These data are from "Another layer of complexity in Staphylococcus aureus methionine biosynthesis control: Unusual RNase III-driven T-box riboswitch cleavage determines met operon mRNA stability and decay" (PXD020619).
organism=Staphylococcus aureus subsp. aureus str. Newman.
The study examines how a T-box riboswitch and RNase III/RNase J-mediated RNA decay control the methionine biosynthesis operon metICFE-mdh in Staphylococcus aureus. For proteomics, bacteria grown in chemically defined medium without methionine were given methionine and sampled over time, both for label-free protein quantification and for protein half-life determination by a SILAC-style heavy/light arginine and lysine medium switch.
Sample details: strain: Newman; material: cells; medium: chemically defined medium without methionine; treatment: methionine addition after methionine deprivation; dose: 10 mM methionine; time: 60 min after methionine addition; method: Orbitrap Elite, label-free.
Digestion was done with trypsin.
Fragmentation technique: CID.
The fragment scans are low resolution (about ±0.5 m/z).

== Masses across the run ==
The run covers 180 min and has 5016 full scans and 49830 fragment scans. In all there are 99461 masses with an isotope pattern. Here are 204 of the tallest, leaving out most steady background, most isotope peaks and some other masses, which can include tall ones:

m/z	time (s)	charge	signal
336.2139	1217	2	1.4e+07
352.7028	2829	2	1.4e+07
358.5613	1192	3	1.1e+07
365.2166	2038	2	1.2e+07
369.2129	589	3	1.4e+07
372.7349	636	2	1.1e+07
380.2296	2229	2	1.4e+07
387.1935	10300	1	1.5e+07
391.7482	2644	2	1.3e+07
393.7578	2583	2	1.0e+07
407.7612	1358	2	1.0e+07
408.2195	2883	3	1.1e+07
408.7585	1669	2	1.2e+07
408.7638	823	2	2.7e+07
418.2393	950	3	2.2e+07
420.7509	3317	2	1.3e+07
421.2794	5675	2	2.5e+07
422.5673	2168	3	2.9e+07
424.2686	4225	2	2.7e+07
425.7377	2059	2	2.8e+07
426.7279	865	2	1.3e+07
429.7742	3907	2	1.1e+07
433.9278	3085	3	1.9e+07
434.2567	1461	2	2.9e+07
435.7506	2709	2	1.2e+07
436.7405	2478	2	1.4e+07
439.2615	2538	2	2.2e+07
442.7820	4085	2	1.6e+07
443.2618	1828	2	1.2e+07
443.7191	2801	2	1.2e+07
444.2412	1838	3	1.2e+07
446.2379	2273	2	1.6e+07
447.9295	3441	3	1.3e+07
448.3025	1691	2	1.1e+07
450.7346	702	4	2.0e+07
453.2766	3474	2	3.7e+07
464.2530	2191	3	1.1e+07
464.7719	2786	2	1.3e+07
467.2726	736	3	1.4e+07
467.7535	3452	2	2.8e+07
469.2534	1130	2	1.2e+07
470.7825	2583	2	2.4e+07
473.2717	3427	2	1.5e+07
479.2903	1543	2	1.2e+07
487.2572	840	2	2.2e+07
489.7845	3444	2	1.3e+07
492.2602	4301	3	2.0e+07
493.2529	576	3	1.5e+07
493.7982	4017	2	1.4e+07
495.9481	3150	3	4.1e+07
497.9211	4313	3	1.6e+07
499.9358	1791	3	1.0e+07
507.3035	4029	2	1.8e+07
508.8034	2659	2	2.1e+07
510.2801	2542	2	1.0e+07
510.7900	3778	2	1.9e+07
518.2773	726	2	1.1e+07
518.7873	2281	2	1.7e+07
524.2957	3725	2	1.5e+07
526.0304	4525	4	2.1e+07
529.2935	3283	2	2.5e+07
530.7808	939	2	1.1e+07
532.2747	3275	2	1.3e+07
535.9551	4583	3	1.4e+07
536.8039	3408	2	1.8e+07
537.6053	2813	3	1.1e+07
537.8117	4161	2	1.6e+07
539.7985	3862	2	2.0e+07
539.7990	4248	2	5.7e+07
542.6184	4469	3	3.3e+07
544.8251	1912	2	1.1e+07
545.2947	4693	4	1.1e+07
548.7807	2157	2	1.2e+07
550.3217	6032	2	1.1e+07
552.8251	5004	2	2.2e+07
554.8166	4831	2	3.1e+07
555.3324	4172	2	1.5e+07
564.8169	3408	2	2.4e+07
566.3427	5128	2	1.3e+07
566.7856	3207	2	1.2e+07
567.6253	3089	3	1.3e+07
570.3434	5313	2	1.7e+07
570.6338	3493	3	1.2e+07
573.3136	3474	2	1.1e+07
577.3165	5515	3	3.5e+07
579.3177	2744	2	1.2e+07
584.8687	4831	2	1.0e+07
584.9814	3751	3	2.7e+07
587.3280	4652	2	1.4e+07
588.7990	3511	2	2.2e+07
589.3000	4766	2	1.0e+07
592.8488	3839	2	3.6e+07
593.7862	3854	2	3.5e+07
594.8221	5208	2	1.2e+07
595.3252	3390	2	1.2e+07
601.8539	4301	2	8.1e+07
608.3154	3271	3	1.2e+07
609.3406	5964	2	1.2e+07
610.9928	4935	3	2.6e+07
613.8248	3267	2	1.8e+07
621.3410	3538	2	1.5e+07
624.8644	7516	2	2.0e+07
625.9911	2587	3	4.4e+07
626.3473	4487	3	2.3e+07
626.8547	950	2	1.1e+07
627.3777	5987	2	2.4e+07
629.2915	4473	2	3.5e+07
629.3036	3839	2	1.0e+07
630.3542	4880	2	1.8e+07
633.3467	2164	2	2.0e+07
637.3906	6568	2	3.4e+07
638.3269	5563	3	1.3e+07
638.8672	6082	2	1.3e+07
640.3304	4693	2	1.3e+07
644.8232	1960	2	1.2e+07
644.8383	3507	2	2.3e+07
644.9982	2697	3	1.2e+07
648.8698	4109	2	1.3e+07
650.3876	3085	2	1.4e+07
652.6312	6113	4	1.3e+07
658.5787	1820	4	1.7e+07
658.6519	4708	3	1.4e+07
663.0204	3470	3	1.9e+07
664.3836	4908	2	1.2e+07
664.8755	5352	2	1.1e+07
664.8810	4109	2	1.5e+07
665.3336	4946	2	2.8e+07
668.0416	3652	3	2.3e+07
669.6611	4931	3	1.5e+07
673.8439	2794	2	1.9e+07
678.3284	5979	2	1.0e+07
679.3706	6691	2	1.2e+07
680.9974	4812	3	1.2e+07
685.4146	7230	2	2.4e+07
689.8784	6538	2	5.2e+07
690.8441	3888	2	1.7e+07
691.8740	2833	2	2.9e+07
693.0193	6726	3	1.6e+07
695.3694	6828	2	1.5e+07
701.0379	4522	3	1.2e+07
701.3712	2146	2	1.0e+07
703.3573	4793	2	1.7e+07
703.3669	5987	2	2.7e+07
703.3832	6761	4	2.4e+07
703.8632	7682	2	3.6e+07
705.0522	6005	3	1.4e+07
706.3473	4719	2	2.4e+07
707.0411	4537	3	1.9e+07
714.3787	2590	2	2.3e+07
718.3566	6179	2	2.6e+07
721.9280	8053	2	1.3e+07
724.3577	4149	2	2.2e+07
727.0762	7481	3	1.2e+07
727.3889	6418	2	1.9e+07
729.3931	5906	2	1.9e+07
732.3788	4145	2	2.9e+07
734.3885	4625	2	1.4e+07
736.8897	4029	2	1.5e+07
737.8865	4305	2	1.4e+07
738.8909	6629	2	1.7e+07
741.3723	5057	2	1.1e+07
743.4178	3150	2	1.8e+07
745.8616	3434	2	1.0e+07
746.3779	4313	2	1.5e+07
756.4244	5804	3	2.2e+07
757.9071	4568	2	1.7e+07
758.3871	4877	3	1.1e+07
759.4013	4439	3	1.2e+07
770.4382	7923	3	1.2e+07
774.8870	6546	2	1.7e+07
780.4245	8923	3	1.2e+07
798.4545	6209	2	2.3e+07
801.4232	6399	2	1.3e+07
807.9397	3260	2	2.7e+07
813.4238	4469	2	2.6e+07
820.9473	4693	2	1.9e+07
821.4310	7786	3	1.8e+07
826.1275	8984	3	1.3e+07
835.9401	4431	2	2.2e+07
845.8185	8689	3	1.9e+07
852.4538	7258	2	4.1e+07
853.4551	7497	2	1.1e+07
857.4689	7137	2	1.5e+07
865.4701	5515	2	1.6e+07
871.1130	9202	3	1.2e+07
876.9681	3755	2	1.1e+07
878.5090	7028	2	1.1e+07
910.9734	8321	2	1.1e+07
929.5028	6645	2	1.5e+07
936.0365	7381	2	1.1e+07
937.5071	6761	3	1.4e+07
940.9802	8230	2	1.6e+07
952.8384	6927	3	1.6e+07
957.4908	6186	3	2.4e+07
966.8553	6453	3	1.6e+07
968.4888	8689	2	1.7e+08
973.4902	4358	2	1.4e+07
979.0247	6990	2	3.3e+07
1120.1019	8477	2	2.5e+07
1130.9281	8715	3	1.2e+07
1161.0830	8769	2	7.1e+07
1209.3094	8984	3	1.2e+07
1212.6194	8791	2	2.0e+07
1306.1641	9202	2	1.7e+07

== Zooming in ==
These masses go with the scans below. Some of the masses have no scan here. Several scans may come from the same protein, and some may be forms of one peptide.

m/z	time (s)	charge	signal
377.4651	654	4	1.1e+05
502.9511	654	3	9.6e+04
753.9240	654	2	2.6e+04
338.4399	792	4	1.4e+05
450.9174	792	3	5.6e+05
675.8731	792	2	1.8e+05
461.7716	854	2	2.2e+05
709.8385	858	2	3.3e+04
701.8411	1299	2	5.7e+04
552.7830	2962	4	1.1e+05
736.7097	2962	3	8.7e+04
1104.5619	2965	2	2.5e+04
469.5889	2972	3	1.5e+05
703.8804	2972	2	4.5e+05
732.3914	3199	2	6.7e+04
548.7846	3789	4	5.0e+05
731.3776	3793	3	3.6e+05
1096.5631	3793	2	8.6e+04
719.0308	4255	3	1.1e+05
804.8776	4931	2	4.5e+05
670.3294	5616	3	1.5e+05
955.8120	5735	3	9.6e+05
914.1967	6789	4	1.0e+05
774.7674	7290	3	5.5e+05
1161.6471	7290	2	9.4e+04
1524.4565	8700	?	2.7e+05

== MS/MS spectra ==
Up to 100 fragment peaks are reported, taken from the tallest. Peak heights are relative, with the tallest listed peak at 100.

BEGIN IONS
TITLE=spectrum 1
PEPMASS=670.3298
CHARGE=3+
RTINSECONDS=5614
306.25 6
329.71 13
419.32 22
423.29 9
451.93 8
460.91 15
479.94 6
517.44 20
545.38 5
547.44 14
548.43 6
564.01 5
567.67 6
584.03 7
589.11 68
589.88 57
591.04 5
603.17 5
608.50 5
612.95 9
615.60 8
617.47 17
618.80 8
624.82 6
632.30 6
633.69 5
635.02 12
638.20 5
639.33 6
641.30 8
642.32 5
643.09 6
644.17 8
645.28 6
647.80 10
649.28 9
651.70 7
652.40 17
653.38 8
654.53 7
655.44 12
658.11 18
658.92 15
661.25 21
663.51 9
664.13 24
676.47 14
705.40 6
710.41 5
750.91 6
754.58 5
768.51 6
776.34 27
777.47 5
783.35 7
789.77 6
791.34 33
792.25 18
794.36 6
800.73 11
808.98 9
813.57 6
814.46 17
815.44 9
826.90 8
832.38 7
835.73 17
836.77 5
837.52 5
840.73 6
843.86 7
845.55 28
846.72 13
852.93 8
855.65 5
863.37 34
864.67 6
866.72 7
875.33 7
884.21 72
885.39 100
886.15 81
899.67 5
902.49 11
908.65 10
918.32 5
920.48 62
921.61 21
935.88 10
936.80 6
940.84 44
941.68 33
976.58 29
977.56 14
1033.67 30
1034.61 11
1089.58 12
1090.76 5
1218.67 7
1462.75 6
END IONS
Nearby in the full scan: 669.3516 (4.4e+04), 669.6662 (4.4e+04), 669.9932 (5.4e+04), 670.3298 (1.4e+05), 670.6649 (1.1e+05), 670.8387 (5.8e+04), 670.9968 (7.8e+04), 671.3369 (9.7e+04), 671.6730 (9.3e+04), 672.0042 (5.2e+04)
Proposed sequence: unassigned

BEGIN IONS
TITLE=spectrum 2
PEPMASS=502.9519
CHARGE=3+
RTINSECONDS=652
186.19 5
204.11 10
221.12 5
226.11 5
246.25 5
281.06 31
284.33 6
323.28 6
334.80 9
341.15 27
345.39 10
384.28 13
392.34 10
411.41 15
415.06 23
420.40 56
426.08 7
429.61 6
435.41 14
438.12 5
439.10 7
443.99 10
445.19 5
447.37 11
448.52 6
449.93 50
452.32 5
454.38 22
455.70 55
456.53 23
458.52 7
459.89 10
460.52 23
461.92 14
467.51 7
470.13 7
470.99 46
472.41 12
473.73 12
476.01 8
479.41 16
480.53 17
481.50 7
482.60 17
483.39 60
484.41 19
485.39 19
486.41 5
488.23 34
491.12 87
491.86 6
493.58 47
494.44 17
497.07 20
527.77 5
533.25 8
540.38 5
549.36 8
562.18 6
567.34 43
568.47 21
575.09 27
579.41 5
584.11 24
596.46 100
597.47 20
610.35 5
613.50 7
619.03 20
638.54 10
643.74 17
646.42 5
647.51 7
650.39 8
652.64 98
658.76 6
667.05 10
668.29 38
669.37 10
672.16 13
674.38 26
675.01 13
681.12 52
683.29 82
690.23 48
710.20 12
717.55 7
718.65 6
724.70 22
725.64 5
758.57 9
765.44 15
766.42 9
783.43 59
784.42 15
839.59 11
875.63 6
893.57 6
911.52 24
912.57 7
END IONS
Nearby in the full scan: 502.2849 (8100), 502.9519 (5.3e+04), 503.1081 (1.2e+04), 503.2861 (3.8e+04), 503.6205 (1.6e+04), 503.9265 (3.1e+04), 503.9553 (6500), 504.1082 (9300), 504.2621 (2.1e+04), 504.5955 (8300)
Proposed sequence: RVQVIKDTPEHGK
Probability: 99%
Protein: Probable malate:quinone oxidoreductase 2 (mqo2, P65424)
Peak annotations: 186.19 [y2-H2O]; 204.11 [y2]; 323.28 [y3-H2O]; 334.80 [y6 2+]; 341.15 [y3]; 384.28 [b3]; 392.34 [y7 2+]; 411.41 [b7-H2O 2+]; 420.40 [b7 2+]; 452.32 [y4-H2O]; 470.99 [b8 2+]; 483.39 [b4]; 484.41 [b4 13C]; 497.07 [precursor-H2O 3+]; 549.36 [y5-H2O]; 567.34 [y5]; 568.47 [y5 13C]; 579.41 [b5-NH3]; 584.11 [b10 2+]; 596.46 [b5]; 597.47 [b5 13C]; 652.64 [b11 2+]; 668.29 [y6]; 669.37 [y6 13C]; 681.12 [b12 2+]; 783.43 [y7]; 784.42 [y7 13C]; 839.59 [b7]; 911.52 [y8]; 912.57 [y8 13C]

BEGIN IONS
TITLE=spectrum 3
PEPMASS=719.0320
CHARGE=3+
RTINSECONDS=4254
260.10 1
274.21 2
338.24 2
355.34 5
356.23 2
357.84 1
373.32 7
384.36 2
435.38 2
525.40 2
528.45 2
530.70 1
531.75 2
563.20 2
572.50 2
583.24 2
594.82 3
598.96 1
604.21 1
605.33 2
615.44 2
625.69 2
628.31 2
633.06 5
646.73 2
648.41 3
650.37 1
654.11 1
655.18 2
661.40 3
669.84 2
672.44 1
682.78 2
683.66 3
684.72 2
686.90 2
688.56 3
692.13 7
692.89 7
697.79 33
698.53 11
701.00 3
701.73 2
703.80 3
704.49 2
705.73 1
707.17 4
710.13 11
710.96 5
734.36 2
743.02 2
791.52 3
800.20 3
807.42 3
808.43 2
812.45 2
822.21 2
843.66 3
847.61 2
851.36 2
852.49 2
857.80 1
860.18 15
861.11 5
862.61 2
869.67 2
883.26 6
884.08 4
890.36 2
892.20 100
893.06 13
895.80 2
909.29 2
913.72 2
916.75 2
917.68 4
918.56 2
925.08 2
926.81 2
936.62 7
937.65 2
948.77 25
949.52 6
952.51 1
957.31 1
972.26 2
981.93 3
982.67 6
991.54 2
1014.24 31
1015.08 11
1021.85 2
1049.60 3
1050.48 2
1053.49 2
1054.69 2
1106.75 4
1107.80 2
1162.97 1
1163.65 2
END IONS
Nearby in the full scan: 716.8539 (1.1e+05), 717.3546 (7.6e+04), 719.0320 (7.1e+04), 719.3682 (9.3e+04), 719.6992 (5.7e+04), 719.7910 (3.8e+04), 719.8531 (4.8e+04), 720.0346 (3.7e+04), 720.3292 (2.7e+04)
Proposed sequence: KMIPSYGESLIEDEKLM[Oxidation]R
Probability: 99%
Protein: Probable malate:quinone oxidoreductase 2 (mqo2, P65424)
Peak annotations: 355.34 [b3-H2O]; 373.32 [b3]; 800.20 [y13 2+]; 807.42 [y6]; 843.66 [y14 2+]; 892.20 [y15 2+]; 917.68 [b16 2+]; 936.62 [y7]; 937.65 [y7 13C]; 948.77 [y16 2+]; 1014.24 [y17 2+]; 1049.60 [y8]; 1050.48 [y8 13C]; 1106.75 [b10]; 1107.80 [b10 13C]

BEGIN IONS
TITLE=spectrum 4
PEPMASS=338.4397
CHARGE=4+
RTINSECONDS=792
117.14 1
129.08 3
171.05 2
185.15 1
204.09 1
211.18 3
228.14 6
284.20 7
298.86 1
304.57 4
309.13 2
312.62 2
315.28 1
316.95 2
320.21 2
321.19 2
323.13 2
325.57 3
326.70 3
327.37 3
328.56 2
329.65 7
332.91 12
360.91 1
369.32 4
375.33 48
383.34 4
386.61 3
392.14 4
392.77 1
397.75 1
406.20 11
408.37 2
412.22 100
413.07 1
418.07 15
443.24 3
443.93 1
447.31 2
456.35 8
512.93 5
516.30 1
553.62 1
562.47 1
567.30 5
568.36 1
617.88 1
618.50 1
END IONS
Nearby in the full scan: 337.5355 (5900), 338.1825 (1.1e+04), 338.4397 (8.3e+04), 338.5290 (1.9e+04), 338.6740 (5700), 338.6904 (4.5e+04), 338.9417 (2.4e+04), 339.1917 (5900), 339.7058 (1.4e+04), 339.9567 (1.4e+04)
Against scan 2, this peptide measures about 156.10 Da lighter. Recurring here: that scan's y5 and y7 2+. Moved by the same mass: that scan's b3 to 228.14 (b2 here), b4 to 327.37 (b3 here).
Proposed sequence: VQVIKDTPEHGK
Probability: 99%
Protein: Probable malate:quinone oxidoreductase 2 (mqo2, P65424)
Peak annotations: 129.08 [y1-H2O]; 211.18 [b2-NH3]; 228.14 [b2]; 284.20 [y5 2+]; 323.13 [y3-H2O]; 327.37 [b3]; 375.33 [y10 3+]; 392.14 [y7 2+]; 412.22 [y11-H2O 3+ or a4]; 418.07 [y11 3+]; 456.35 [y8 2+]; 512.93 [y9 2+]; 567.30 [y5]

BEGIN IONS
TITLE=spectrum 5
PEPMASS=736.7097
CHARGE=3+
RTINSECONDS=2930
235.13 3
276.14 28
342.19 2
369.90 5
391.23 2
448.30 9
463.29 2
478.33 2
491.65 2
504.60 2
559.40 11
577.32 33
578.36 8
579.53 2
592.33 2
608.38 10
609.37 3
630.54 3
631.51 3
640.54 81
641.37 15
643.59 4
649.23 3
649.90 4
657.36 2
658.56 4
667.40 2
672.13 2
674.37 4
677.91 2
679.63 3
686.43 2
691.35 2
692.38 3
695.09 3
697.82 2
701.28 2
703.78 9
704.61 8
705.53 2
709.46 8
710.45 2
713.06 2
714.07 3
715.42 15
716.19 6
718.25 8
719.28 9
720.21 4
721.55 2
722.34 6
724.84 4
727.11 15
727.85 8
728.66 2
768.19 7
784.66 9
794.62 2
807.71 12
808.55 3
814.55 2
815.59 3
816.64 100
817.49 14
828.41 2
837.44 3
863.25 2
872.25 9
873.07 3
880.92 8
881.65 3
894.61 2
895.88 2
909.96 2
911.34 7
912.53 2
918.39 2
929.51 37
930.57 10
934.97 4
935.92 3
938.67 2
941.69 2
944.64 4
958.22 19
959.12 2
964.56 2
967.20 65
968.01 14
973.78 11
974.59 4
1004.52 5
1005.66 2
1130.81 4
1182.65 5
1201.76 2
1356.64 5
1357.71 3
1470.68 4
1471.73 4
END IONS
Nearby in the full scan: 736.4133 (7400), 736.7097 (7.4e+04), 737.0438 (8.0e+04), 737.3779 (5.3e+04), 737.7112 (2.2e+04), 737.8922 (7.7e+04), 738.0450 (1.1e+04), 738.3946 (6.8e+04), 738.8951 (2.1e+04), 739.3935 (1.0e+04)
Proposed sequence: VYGKEPPGTPPM[Oxidation]TVPHLDTR
Probability: 99%
Protein: Probable malate:quinone oxidoreductase 2 (mqo2, P65424)
Peak annotations: 235.13 [a2]; 276.14 [y2]; 391.23 [y3]; 448.30 [b4]; 559.40 [b5-H2O]; 577.32 [b5]; 578.36 [b5 13C]; 640.54 [y11 2+]; 641.37 [y5]; 674.37 [b6]; 686.43 [b13 2+]; 703.78 [y19 3+]; 719.28 [y13 2+]; 727.11 [b14-H2O 2+]; 784.66 [b15 2+]; 807.71 [y15-H2O 2+]; 816.64 [y15 2+]; 828.41 [b8]; 837.44 [y7]; 872.25 [y16-H2O 2+]; 880.92 [y16 2+]; 929.51 [b9]; 930.57 [b9 13C]; 958.22 [b18-H2O 2+]; 967.20 [b18 2+]; 973.78 [y18 2+]; 1182.65 [y10]; 1470.68 [b14]; 1471.73 [b14 13C]

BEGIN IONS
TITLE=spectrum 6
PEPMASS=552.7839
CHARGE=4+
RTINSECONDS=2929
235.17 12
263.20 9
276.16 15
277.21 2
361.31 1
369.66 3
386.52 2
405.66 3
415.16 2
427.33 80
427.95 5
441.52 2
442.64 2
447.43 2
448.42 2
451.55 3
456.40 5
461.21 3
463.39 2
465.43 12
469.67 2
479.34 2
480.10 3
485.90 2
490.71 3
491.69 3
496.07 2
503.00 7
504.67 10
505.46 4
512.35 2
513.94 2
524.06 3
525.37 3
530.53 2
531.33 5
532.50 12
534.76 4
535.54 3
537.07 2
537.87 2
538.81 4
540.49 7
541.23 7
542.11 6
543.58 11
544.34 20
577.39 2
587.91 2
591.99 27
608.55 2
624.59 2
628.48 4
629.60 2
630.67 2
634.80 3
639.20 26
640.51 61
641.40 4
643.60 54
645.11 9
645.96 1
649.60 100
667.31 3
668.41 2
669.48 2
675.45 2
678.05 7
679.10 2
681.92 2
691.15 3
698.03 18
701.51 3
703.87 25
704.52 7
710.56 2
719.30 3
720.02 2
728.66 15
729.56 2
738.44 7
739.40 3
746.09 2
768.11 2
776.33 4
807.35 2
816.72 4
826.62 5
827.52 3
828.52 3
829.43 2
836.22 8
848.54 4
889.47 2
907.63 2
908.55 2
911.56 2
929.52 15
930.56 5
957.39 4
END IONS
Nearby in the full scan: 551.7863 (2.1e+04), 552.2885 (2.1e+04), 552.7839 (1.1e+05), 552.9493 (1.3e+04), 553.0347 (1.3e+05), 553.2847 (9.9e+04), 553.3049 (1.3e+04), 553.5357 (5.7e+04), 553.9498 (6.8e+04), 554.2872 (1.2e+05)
Same neutral mass as scan 5, in a different charge state and at about the same time. Recurring here: that scan's b5, b9, y2, y11 2+ and y19 3+.
Proposed sequence: VYGKEPPGTPPM[Oxidation]TVPHLDTR
Probability: 99%
Protein: Probable malate:quinone oxidoreductase 2 (mqo2, P65424)
Peak annotations: 235.17 [a2]; 263.20 [b2]; 276.16 [y2]; 427.33 [y11 3+]; 465.43 [b9 2+]; 543.58 [y9 2+]; 577.39 [b5]; 591.99 [y10 2+]; 640.51 [y11 2+]; 645.11 [b18 3+]; 649.60 [y18 3+]; 703.87 [y19 3+]; 738.44 [y6]; 739.40 [y6 13C]; 929.52 [b9]; 930.56 [b9 13C]

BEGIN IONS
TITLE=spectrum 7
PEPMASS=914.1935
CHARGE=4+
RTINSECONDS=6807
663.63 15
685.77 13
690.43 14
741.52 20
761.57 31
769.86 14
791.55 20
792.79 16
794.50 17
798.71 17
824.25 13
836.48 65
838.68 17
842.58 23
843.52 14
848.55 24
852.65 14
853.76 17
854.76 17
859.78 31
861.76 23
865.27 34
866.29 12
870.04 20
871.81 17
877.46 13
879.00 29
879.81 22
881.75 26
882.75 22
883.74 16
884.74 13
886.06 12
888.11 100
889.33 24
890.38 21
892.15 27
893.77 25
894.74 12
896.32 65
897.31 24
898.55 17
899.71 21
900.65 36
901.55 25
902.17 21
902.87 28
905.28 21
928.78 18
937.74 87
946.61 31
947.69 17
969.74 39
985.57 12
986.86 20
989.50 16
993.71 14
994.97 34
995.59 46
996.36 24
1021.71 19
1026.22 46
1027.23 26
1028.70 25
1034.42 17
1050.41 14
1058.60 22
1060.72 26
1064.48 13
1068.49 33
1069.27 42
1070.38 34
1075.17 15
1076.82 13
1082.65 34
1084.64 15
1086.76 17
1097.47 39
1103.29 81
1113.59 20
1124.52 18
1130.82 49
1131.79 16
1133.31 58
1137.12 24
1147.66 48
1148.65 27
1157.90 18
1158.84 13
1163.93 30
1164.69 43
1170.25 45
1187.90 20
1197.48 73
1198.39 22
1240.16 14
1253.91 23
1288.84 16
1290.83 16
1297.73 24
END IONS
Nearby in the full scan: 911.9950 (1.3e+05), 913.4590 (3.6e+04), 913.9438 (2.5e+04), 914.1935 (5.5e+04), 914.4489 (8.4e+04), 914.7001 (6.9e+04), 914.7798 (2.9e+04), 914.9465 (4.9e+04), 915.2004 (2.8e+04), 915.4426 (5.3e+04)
Proposed sequence: SIEAHPN[Deamidated]ATVQFNHEVVDFEQLSNGQWEVTVK
Probability: 40%
Alternatives: SIEAHPNATVQFN[Deamidated]HEVVDFEQLSNGQWEVTVK, probability 25%; SIEAHPNATVQ[Deamidated]FNHEVVDFEQLSNGQWEVTVK, probability 15%; something else, probability 20%
The site of the modification is ambiguous.
Protein: Probable malate:quinone oxidoreductase 2 (mqo2, P65424)
Peak annotations (best match): 761.57 [y6]; 946.61 [y8]; 947.69 [y8 13C]; 995.59 [b18 2+]; 1060.72 [y9]; 1069.27 [b19 2+]; 1147.66 [y10]; 1148.65 [y10 13C]; 1170.25 [b31 3+]; 1197.48 [b21 2+]; 1297.73 [b23 2+]

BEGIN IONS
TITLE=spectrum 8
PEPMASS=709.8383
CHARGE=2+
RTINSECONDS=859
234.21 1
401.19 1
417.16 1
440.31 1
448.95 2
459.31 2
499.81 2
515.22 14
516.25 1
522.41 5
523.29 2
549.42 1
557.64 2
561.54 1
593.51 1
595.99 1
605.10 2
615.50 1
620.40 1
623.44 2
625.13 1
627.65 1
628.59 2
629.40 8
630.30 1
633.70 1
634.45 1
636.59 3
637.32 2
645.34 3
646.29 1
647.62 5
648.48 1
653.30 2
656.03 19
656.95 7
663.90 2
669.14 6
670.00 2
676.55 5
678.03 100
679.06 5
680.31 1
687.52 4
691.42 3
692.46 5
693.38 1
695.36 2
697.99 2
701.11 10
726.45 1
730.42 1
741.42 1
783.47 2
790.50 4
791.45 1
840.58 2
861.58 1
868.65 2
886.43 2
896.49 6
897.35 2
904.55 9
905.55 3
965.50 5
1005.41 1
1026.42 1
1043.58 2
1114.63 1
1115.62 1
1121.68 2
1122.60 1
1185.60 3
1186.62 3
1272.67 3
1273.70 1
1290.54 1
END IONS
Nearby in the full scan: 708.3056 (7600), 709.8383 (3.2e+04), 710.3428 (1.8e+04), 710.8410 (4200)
Proposed sequence: [Carbamidomethyl]-GREDNPGIM[Oxidation]AASK
Probability: 55%
Alternatives: GRED[Carbamidomethyl]NPGIM[Oxidation]AASK, probability 15%; GRE[Carbamidomethyl]DNPGIM[Oxidation]AASK, probability 10%; something else, probability 20%
The site of the modification is ambiguous.
Protein: Probable malate:quinone oxidoreductase 2 (mqo2, P65424), if the peptide is right
Peak annotations (best match): 515.22 [b4]; 516.25 [b4 13C]; 522.41 [b9 2+]; 629.40 [b5]; 630.30 [b5 13C]; 676.55 [y7-NH3]; 701.11 [precursor-H2O 2+]; 783.47 [b7]; 790.50 [y8]; 791.45 [y8 13C]; 896.49 [b8]; 897.35 [b8 13C]; 904.55 [y9]; 905.55 [y9 13C]; 1043.58 [b9]; 1185.60 [b11]; 1186.62 [b11 13C]; 1272.67 [b12]; 1273.70 [b12 13C]

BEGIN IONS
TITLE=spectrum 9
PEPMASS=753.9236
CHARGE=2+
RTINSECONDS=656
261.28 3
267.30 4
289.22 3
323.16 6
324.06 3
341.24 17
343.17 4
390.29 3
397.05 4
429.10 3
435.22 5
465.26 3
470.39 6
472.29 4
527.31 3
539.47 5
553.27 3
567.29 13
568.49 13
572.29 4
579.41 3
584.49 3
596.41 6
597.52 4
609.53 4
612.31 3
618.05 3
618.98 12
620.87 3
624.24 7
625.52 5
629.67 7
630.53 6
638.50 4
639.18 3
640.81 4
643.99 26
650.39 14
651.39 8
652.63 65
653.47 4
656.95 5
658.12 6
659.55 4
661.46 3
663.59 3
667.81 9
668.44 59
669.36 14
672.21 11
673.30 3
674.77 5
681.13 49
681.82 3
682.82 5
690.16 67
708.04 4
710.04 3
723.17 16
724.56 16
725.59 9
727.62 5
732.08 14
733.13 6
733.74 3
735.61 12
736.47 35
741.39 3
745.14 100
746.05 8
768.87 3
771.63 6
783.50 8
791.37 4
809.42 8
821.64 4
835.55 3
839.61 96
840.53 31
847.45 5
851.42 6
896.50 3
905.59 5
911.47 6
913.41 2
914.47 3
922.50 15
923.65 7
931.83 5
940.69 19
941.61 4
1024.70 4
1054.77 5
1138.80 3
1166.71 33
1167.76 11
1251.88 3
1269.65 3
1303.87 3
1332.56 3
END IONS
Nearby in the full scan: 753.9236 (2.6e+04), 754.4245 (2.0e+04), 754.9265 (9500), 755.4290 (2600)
The same neutral mass as scan 2, at another charge and at about the same time. The peaks in common include scan 2's b7, b11 2+, b12 2+, y3, y5, y6, y7 and y8.
Proposed sequence: RVQVIKDTPEHGK
Probability: 99%
Protein: Probable malate:quinone oxidoreductase 2 (mqo2, P65424)
Peak annotations: 341.24 [y3]; 470.39 [y4]; 567.29 [y5]; 568.49 [a5]; 579.41 [b5-NH3]; 596.41 [b5]; 650.39 [y6-H2O]; 652.63 [b11 2+]; 668.44 [y6]; 669.36 [y6 13C]; 681.13 [b12 2+]; 724.56 [b6]; 725.59 [b6 13C]; 745.14 [precursor-H2O 2+]; 783.50 [y7]; 821.64 [b7-H2O]; 839.61 [b7]; 840.53 [b7 13C]; 911.47 [y8]; 940.69 [b8]; 941.61 [b8 13C]; 1024.70 [y9]; 1166.71 [b10]; 1167.76 [b10 13C]; 1303.87 [b11]

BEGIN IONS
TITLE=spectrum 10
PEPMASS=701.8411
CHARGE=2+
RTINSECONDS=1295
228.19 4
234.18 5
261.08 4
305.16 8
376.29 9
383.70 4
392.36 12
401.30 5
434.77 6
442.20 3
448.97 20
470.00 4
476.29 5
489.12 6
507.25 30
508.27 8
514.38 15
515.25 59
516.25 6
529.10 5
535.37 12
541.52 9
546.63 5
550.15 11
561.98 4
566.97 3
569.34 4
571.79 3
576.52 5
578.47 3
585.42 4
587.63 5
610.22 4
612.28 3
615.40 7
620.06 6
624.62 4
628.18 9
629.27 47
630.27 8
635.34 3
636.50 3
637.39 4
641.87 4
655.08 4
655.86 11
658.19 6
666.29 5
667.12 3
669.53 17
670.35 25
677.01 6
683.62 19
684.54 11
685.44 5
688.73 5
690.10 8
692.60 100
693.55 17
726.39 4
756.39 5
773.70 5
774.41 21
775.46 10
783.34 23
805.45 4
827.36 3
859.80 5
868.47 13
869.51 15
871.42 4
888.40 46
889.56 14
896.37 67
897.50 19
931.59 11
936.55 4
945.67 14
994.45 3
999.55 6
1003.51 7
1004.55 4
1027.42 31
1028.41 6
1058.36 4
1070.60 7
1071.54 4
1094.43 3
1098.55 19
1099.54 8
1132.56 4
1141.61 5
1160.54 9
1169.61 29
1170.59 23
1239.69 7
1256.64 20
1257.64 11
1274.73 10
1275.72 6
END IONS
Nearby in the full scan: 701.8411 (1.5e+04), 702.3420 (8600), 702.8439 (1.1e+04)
Proposed sequence: [Carbamidomethyl]-GREDNPGIMAASK
Probability: 70%
Alternatives: something else, probability 30%
Protein: Probable malate:quinone oxidoreductase 2 (mqo2, P65424), if the peptide is right
Peak annotations: 234.18 [y2]; 305.16 [y3]; 376.29 [y4]; 392.36 [b7 2+]; 507.25 [y5]; 508.27 [y5 13C]; 514.38 [b9 2+]; 515.25 [b4]; 516.25 [b4 13C]; 612.28 [b5-NH3]; 629.27 [b5]; 630.27 [b5 13C]; 692.60 [precursor-H2O 2+]; 726.39 [b6]; 756.39 [y8-H2O]; 774.41 [y8]; 775.46 [y8 13C]; 783.34 [b7]; 868.47 [a8]; 871.42 [y9-NH3]; 888.40 [y9]; 889.56 [y9 13C]; 896.37 [b8]; 897.50 [b8 13C]; 1003.51 [y10]; 1004.55 [y10 13C]; 1027.42 [b9]; 1028.41 [b9 13C]; 1098.55 [b10]; 1099.54 [b10 13C]; 1132.56 [y11]; 1169.61 [b11]; 1170.59 [b11 13C]; 1256.64 [b12]; 1257.64 [b12 13C]

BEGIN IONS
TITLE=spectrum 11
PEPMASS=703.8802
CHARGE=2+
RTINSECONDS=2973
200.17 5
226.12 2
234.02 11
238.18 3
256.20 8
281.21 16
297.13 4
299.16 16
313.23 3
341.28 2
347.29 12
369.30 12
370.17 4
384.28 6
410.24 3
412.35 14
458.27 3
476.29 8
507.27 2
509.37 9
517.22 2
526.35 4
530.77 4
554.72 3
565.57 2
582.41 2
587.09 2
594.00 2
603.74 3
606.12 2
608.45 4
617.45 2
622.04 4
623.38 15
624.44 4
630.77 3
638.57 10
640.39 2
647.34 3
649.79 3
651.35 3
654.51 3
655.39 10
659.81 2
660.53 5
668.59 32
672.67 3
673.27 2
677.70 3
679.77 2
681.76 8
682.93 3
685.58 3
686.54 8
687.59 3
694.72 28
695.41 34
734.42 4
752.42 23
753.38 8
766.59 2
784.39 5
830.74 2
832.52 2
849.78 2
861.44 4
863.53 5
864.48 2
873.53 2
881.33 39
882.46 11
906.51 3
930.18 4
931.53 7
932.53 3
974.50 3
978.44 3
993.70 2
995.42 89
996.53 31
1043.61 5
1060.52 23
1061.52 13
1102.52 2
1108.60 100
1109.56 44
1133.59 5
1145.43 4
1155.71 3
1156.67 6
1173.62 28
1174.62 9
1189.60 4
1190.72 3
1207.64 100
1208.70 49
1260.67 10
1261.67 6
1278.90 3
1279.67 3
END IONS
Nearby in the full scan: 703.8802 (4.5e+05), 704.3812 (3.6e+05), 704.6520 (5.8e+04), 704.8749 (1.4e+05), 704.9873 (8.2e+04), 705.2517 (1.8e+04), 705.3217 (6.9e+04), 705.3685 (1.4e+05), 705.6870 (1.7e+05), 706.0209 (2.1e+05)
Proposed sequence: AKVINEEFEISK
Probability: 99%
Protein: Probable malate:quinone oxidoreductase 2 (mqo2, P65424)
Peak annotations: 200.17 [b2]; 234.02 [y2]; 281.21 [b3-H2O]; 299.16 [b3]; 347.29 [y3]; 384.28 [a4]; 412.35 [b4]; 458.27 [y4-H2O]; 476.29 [y4]; 509.37 [b5-NH3]; 526.35 [b5]; 623.38 [y5]; 624.44 [y5 13C]; 655.39 [b6]; 668.59 [y11 2+]; 694.72 [precursor-H2O 2+]; 734.42 [y6-H2O]; 752.42 [y6]; 753.38 [y6 13C]; 784.39 [b7]; 863.53 [y7-H2O]; 881.33 [y7]; 882.46 [y7 13C]; 931.53 [b8]; 932.53 [b8 13C]; 978.44 [y8-NH3]; 995.42 [y8]; 996.53 [y8 13C]; 1043.61 [b9-NH3]; 1060.52 [b9]; 1061.52 [b9 13C]; 1108.60 [y9]; 1109.56 [y9 13C]; 1155.71 [b10-H2O]; 1156.67 [b10-NH3]; 1173.62 [b10]; 1174.62 [b10 13C]; 1189.60 [y10-H2O]; 1190.72 [y10-H2O 13C]; 1207.64 [y10]; 1208.70 [y10 13C]; 1260.67 [b11]; 1261.67 [b11 13C]

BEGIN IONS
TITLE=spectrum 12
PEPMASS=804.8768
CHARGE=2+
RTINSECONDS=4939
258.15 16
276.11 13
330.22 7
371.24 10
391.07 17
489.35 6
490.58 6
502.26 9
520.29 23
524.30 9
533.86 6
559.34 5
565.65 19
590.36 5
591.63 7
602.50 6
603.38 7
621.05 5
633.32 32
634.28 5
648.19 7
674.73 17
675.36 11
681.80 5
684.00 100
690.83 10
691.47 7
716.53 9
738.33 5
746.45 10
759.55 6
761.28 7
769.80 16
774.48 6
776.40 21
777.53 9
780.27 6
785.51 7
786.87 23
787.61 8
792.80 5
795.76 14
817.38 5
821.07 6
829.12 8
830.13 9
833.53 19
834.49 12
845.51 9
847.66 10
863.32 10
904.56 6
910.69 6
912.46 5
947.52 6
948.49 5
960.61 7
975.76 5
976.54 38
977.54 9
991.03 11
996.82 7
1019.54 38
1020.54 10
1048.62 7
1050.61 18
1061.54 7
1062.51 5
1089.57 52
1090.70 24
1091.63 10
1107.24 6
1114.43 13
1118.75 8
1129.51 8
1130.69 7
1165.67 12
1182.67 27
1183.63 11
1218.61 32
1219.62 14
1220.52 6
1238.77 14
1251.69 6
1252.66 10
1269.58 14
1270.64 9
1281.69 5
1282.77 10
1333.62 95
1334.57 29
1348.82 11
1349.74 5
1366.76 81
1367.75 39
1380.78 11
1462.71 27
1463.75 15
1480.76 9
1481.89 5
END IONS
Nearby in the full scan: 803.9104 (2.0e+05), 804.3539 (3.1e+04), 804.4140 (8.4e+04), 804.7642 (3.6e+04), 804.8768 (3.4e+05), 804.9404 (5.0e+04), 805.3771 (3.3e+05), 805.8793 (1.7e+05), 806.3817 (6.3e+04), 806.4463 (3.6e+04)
Proposed sequence: unknown

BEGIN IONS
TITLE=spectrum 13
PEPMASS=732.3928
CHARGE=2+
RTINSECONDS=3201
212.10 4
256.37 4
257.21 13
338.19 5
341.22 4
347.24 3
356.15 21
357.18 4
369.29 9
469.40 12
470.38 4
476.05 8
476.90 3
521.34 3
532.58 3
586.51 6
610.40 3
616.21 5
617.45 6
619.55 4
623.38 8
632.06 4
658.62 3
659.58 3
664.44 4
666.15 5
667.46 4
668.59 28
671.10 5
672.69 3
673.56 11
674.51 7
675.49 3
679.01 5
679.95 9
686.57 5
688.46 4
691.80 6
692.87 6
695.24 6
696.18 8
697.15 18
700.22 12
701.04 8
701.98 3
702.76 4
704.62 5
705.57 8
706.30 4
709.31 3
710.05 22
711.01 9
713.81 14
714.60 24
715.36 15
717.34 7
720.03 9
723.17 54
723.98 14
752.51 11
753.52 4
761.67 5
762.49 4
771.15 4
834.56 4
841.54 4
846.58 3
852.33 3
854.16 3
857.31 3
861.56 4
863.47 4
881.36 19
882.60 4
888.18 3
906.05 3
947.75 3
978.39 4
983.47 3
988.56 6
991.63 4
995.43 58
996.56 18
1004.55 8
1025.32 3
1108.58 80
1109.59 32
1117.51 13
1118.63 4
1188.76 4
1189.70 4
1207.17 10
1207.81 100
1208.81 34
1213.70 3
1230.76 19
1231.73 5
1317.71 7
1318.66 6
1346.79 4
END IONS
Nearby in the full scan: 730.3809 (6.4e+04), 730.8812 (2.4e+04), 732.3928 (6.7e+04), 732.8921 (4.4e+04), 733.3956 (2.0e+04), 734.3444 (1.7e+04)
Against scan 11, the neutral mass is about 57.03 Da heavier. Recurring here: that scan's y3, y5, y6, y7, y8, y9, y10 and y11 2+. Moved by the same mass: scan 11's b2 to 257.21, b3 to 356.15, b4 to 469.40, b7 to 841.54, b8 to 988.56.
Proposed sequence: [Carbamidomethyl]-AKVINEEFEISK
Probability: 55%
Alternatives: AK[Carbamidomethyl]VINEEFEISK, probability 15%; something else, probability 30%
The site of the modification is ambiguous.
Protein: Probable malate:quinone oxidoreductase 2 (mqo2, P65424), if the peptide is right
Peak annotations (best match): 257.21 [b2]; 338.19 [b3-H2O]; 347.24 [y3]; 356.15 [b3]; 357.18 [b3 13C]; 469.40 [b4]; 470.38 [b4 13C]; 623.38 [y5]; 668.59 [y11 2+]; 723.17 [precursor-H2O 2+]; 752.51 [y6]; 753.52 [y6 13C]; 841.54 [b7]; 863.47 [y7-H2O]; 881.36 [y7]; 988.56 [b8]; 995.43 [y8]; 996.56 [y8 13C]; 1108.58 [y9]; 1109.59 [y9 13C]; 1117.51 [b9]; 1118.63 [b9 13C]; 1207.81 [y10]; 1208.81 [y10 13C]; 1213.70 [b10-NH3]; 1230.76 [b10]; 1231.73 [b10 13C]

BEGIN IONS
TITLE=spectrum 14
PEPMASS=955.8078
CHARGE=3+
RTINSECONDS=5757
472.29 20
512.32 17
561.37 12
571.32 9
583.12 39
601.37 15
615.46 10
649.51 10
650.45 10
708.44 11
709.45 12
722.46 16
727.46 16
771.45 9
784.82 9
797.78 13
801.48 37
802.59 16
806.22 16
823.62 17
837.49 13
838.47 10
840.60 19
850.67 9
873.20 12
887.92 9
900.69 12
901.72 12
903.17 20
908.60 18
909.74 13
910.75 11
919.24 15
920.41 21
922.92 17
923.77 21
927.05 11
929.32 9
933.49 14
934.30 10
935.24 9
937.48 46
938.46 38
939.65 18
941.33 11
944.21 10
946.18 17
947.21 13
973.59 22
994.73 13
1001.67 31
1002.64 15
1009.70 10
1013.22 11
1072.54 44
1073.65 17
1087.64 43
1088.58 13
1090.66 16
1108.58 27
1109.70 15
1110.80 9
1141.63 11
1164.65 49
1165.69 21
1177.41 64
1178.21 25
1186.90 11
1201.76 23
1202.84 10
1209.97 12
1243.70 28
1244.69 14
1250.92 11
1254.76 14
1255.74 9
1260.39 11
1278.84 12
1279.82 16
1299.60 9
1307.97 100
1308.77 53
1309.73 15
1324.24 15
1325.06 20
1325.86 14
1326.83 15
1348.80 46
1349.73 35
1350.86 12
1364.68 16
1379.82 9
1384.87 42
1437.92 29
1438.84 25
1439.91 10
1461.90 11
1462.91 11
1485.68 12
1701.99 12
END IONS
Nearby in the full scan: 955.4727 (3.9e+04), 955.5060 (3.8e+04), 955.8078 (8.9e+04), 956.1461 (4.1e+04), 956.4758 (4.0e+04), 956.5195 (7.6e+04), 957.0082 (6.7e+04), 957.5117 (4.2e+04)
Proposed sequence: HLGGFPISGQFLAC[Carbamidomethyl]TN[Deamidated]PQVIEQHDAK
Probability: 70%
Alternatives: HLGGFPISGQFLAC[Carbamidomethyl]TNPQ[Deamidated]VIEQHDAK, probability 10%; HLGGFPISGQFLAC[Carbamidomethyl]TNPQVIEQHDAK with an M+1 precursor, probability 10%
Protein: Probable malate:quinone oxidoreductase 2 (mqo2, P65424)
Peak annotations (best match): 512.32 [b5]; 571.32 [b11 2+]; 583.12 [y10 2+]; 722.46 [b7]; 727.46 [y6]; 840.60 [y7]; 1072.54 [y19 2+]; 1141.63 [b11]; 1164.65 [y10]; 1165.69 [y10 13C]; 1177.41 [y21 2+]; 1254.76 [b12]; 1255.74 [b12 13C]; 1279.82 [y23 2+ or y11]; 1307.97 [y24 2+]; 1364.68 [y25 2+]; 1485.68 [b14]

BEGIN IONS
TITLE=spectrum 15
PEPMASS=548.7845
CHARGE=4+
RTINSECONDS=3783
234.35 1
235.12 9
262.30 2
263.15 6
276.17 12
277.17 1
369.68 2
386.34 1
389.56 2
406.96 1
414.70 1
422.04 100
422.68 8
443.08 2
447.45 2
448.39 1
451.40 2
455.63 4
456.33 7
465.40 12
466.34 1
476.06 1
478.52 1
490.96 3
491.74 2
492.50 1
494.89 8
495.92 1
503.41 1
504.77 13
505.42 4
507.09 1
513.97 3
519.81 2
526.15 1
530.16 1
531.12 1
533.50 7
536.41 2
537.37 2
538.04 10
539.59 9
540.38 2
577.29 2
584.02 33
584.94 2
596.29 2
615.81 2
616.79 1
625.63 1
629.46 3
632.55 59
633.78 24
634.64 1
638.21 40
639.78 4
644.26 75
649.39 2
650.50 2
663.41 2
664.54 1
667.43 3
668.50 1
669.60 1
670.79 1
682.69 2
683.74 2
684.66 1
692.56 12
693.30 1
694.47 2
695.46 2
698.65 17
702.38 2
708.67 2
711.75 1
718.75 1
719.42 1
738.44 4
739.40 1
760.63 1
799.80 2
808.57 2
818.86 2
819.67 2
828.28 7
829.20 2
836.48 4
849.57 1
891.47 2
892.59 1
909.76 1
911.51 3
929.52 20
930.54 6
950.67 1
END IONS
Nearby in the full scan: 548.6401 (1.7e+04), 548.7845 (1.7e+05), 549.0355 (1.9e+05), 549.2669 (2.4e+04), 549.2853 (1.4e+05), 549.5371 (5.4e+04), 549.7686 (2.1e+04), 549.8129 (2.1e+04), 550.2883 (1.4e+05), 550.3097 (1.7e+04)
Compared with scan 6, this peptide measures about 16.00 Da lighter. Shared peaks include scan 6's b2, b9, b9 2+, y2 and y6. Shifted by that mass, divided by the ion's charge: scan 6's y10 2+ to 584.02, y11 2+ to 632.55, y11 3+ to 422.04, y18 3+ to 644.26, y19 3+ to 698.65.
Proposed sequence: VYGKEPPGTPPMTVPHLDTR
Probability: 99%
Protein: Probable malate:quinone oxidoreductase 2 (mqo2, P65424)
Peak annotations: 235.12 [a2]; 263.15 [b2]; 276.17 [y2]; 369.68 [y6 2+]; 422.04 [y11 3+]; 465.40 [b9 2+]; 504.77 [b10-H2O 2+]; 513.97 [b10 2+]; 539.59 [y15 3+]; 584.02 [y10 2+]; 632.55 [y11 2+]; 644.26 [y18 3+]; 692.56 [y19-H2O 3+]; 698.65 [y19 3+]; 738.44 [y6]; 739.40 [y6 13C]; 808.57 [y15 2+]; 911.51 [b9-H2O]; 929.52 [b9]; 930.54 [b9 13C]

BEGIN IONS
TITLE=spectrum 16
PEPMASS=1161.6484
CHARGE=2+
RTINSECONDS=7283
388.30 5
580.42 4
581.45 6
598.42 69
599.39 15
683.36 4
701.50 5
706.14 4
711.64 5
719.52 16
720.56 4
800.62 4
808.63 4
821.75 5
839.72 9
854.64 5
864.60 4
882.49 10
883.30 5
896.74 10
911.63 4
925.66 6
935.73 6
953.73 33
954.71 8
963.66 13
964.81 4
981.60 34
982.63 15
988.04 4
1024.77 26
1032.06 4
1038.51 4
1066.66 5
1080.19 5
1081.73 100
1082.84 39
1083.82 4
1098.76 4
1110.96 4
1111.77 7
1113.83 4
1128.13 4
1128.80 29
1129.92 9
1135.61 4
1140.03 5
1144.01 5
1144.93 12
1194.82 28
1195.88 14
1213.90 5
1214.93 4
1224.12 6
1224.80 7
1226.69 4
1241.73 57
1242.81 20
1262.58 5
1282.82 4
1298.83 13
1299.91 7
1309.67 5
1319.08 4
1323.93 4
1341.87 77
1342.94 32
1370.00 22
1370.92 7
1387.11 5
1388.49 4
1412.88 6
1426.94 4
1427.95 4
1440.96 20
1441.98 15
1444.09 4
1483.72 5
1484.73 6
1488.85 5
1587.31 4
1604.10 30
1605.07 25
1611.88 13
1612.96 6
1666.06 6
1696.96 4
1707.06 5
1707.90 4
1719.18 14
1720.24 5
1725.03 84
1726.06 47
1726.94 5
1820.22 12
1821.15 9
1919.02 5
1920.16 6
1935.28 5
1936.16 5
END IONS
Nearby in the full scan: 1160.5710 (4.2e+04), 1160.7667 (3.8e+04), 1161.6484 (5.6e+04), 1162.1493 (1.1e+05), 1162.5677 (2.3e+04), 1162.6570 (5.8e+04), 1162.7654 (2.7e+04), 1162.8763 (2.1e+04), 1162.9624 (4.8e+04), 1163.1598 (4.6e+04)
Proposed sequence: FKQVTDYVFIGAGGGAIPLLQK
Probability: 99%
Protein: Probable malate:quinone oxidoreductase 2 (mqo2, P65424)
Peak annotations: 388.30 [y3]; 580.42 [y5-H2O]; 581.45 [y5-NH3]; 598.42 [y5]; 599.39 [y5 13C]; 701.50 [b6-H2O]; 711.64 [y6]; 719.52 [b6]; 720.56 [b6 13C]; 839.72 [y8]; 854.64 [a7]; 864.60 [b7-H2O]; 882.49 [b7]; 883.30 [b7 13C]; 896.74 [y9]; 935.73 [y10-H2O]; 953.73 [y10]; 954.71 [y10 13C]; 963.66 [b8-H2O]; 964.81 [b8-H2O 13C]; 981.60 [b8]; 982.63 [b8 13C]; 1024.77 [y11]; 1081.73 [y12]; 1082.84 [y12 13C]; 1111.77 [b9-NH3]; 1128.80 [b9]; 1129.92 [b9 13C]; 1194.82 [y13]; 1195.88 [y13 13C]; 1213.90 [a10]; 1224.80 [b10-NH3]; 1241.73 [b10]; 1242.81 [b10 13C]; 1298.83 [b11]; 1299.91 [b11 13C]; 1323.93 [y14-H2O]; 1341.87 [y14]; 1342.94 [y14 13C]; 1370.00 [b12]; 1370.92 [b12 13C]; 1426.94 [b13]; 1427.95 [b13 13C]; 1440.96 [y15]; 1441.98 [y15 13C]; 1604.10 [y16]; 1605.07 [y16 13C]; 1611.88 [b16]; 1612.96 [b16 13C]; 1707.06 [b17-H2O]; 1719.18 [y17]; 1720.24 [y17 13C]; 1725.03 [b17]; 1726.06 [b17 13C]; 1820.22 [y18]; 1821.15 [y18 13C]; 1935.28 [b19]; 1936.16 [b19 13C]

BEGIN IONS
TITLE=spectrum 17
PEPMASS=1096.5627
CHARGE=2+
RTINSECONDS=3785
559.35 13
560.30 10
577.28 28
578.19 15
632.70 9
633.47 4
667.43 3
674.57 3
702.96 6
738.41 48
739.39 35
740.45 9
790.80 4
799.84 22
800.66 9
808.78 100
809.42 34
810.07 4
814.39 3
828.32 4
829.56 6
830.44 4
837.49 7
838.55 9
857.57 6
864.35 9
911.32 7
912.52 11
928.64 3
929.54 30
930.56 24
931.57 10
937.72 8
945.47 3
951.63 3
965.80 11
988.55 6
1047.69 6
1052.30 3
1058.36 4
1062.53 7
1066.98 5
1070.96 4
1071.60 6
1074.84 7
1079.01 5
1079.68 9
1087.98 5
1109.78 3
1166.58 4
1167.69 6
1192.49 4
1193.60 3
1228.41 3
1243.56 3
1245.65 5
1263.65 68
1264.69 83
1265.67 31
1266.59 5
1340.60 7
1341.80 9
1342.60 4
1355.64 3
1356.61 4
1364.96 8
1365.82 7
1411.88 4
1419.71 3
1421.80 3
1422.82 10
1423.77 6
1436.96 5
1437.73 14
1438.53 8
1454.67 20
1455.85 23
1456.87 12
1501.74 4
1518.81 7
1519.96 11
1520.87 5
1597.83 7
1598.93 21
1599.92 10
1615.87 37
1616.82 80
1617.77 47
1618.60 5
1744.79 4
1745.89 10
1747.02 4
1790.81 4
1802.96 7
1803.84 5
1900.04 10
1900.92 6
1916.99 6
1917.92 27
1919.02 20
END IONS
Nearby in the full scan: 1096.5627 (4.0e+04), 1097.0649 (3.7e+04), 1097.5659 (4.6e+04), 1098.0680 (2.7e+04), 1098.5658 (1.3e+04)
Same neutral mass as scan 15, in a different charge state and at about the same time. The peaks in common include that scan's b9, y6 and y15 2+.
Proposed sequence: VYGKEPPGTPPMTVPHLDTR
Probability: 99%
Protein: Probable malate:quinone oxidoreductase 2 (mqo2, P65424)
Peak annotations: 559.35 [b5-H2O]; 577.28 [b5]; 738.41 [y6]; 808.78 [y15 2+]; 828.32 [b8]; 837.49 [y7]; 912.52 [b9-NH3]; 929.54 [b9]; 965.80 [y18 2+]; 1166.58 [y10]; 1245.65 [y11-H2O]; 1263.65 [y11]; 1355.64 [b13]; 1421.80 [y13]; 1437.73 [b14-NH3]; 1438.53 [b14-NH3 13C]; 1454.67 [b14]; 1455.85 [b14 13C]; 1501.74 [y14-NH3]; 1518.81 [y14]; 1597.83 [y15-H2O]; 1615.87 [y15]; 1744.79 [y16]; 1916.99 [b18]

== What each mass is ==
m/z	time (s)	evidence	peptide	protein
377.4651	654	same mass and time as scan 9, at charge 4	RVQVIKDTPEHGK	mqo2
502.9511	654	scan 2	RVQVIKDTPEHGK	mqo2
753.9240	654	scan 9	RVQVIKDTPEHGK	mqo2
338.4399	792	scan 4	VQVIKDTPEHGK	mqo2
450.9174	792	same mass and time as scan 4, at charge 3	VQVIKDTPEHGK	mqo2
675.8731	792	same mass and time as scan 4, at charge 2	VQVIKDTPEHGK	mqo2
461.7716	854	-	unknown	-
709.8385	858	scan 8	[Carbamidomethyl]-GREDNPGIM[Oxidation]AASK (uncertain)	mqo2, if the peptide is right
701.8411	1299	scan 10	[Carbamidomethyl]-GREDNPGIMAASK (uncertain)	mqo2, if the peptide is right
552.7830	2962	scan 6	VYGKEPPGTPPM[Oxidation]TVPHLDTR	mqo2
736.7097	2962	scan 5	VYGKEPPGTPPM[Oxidation]TVPHLDTR	mqo2
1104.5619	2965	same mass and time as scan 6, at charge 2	VYGKEPPGTPPM[Oxidation]TVPHLDTR	mqo2
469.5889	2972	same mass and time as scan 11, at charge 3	AKVINEEFEISK	mqo2
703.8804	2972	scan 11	AKVINEEFEISK	mqo2
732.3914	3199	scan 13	[Carbamidomethyl]-AKVINEEFEISK (uncertain)	mqo2, if the peptide is right
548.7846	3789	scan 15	VYGKEPPGTPPMTVPHLDTR	mqo2
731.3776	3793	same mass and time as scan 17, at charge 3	VYGKEPPGTPPMTVPHLDTR	mqo2
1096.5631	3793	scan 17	VYGKEPPGTPPMTVPHLDTR	mqo2
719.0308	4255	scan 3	KMIPSYGESLIEDEKLM[Oxidation]R	mqo2
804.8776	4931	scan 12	unknown	-
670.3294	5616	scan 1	unknown	-
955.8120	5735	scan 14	HLGGFPISGQFLAC[Carbamidomethyl]TN[Deamidated]PQVIEQHDAK (modification uncertain)	mqo2
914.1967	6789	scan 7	SIEAHPN[Deamidated]ATVQFNHEVVDFEQLSNGQWEVTVK (site uncertain)	mqo2
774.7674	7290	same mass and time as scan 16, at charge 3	FKQVTDYVFIGAGGGAIPLLQK	mqo2
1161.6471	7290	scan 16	FKQVTDYVFIGAGGGAIPLLQK	mqo2
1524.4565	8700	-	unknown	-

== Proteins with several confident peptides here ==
- Scans 2, 3, 4, 5, 6, 7, 9, 11, 14, 15, 16 and 17: 8 peptides of Probable malate:quinone oxidoreductase 2 (mqo2, P65424). These scans cover residues 80-91, 194-225, 233-254, 262-307, 397-409 and 464-481 of its 498 residues. Scans 8, 10 and 13 may belong here too.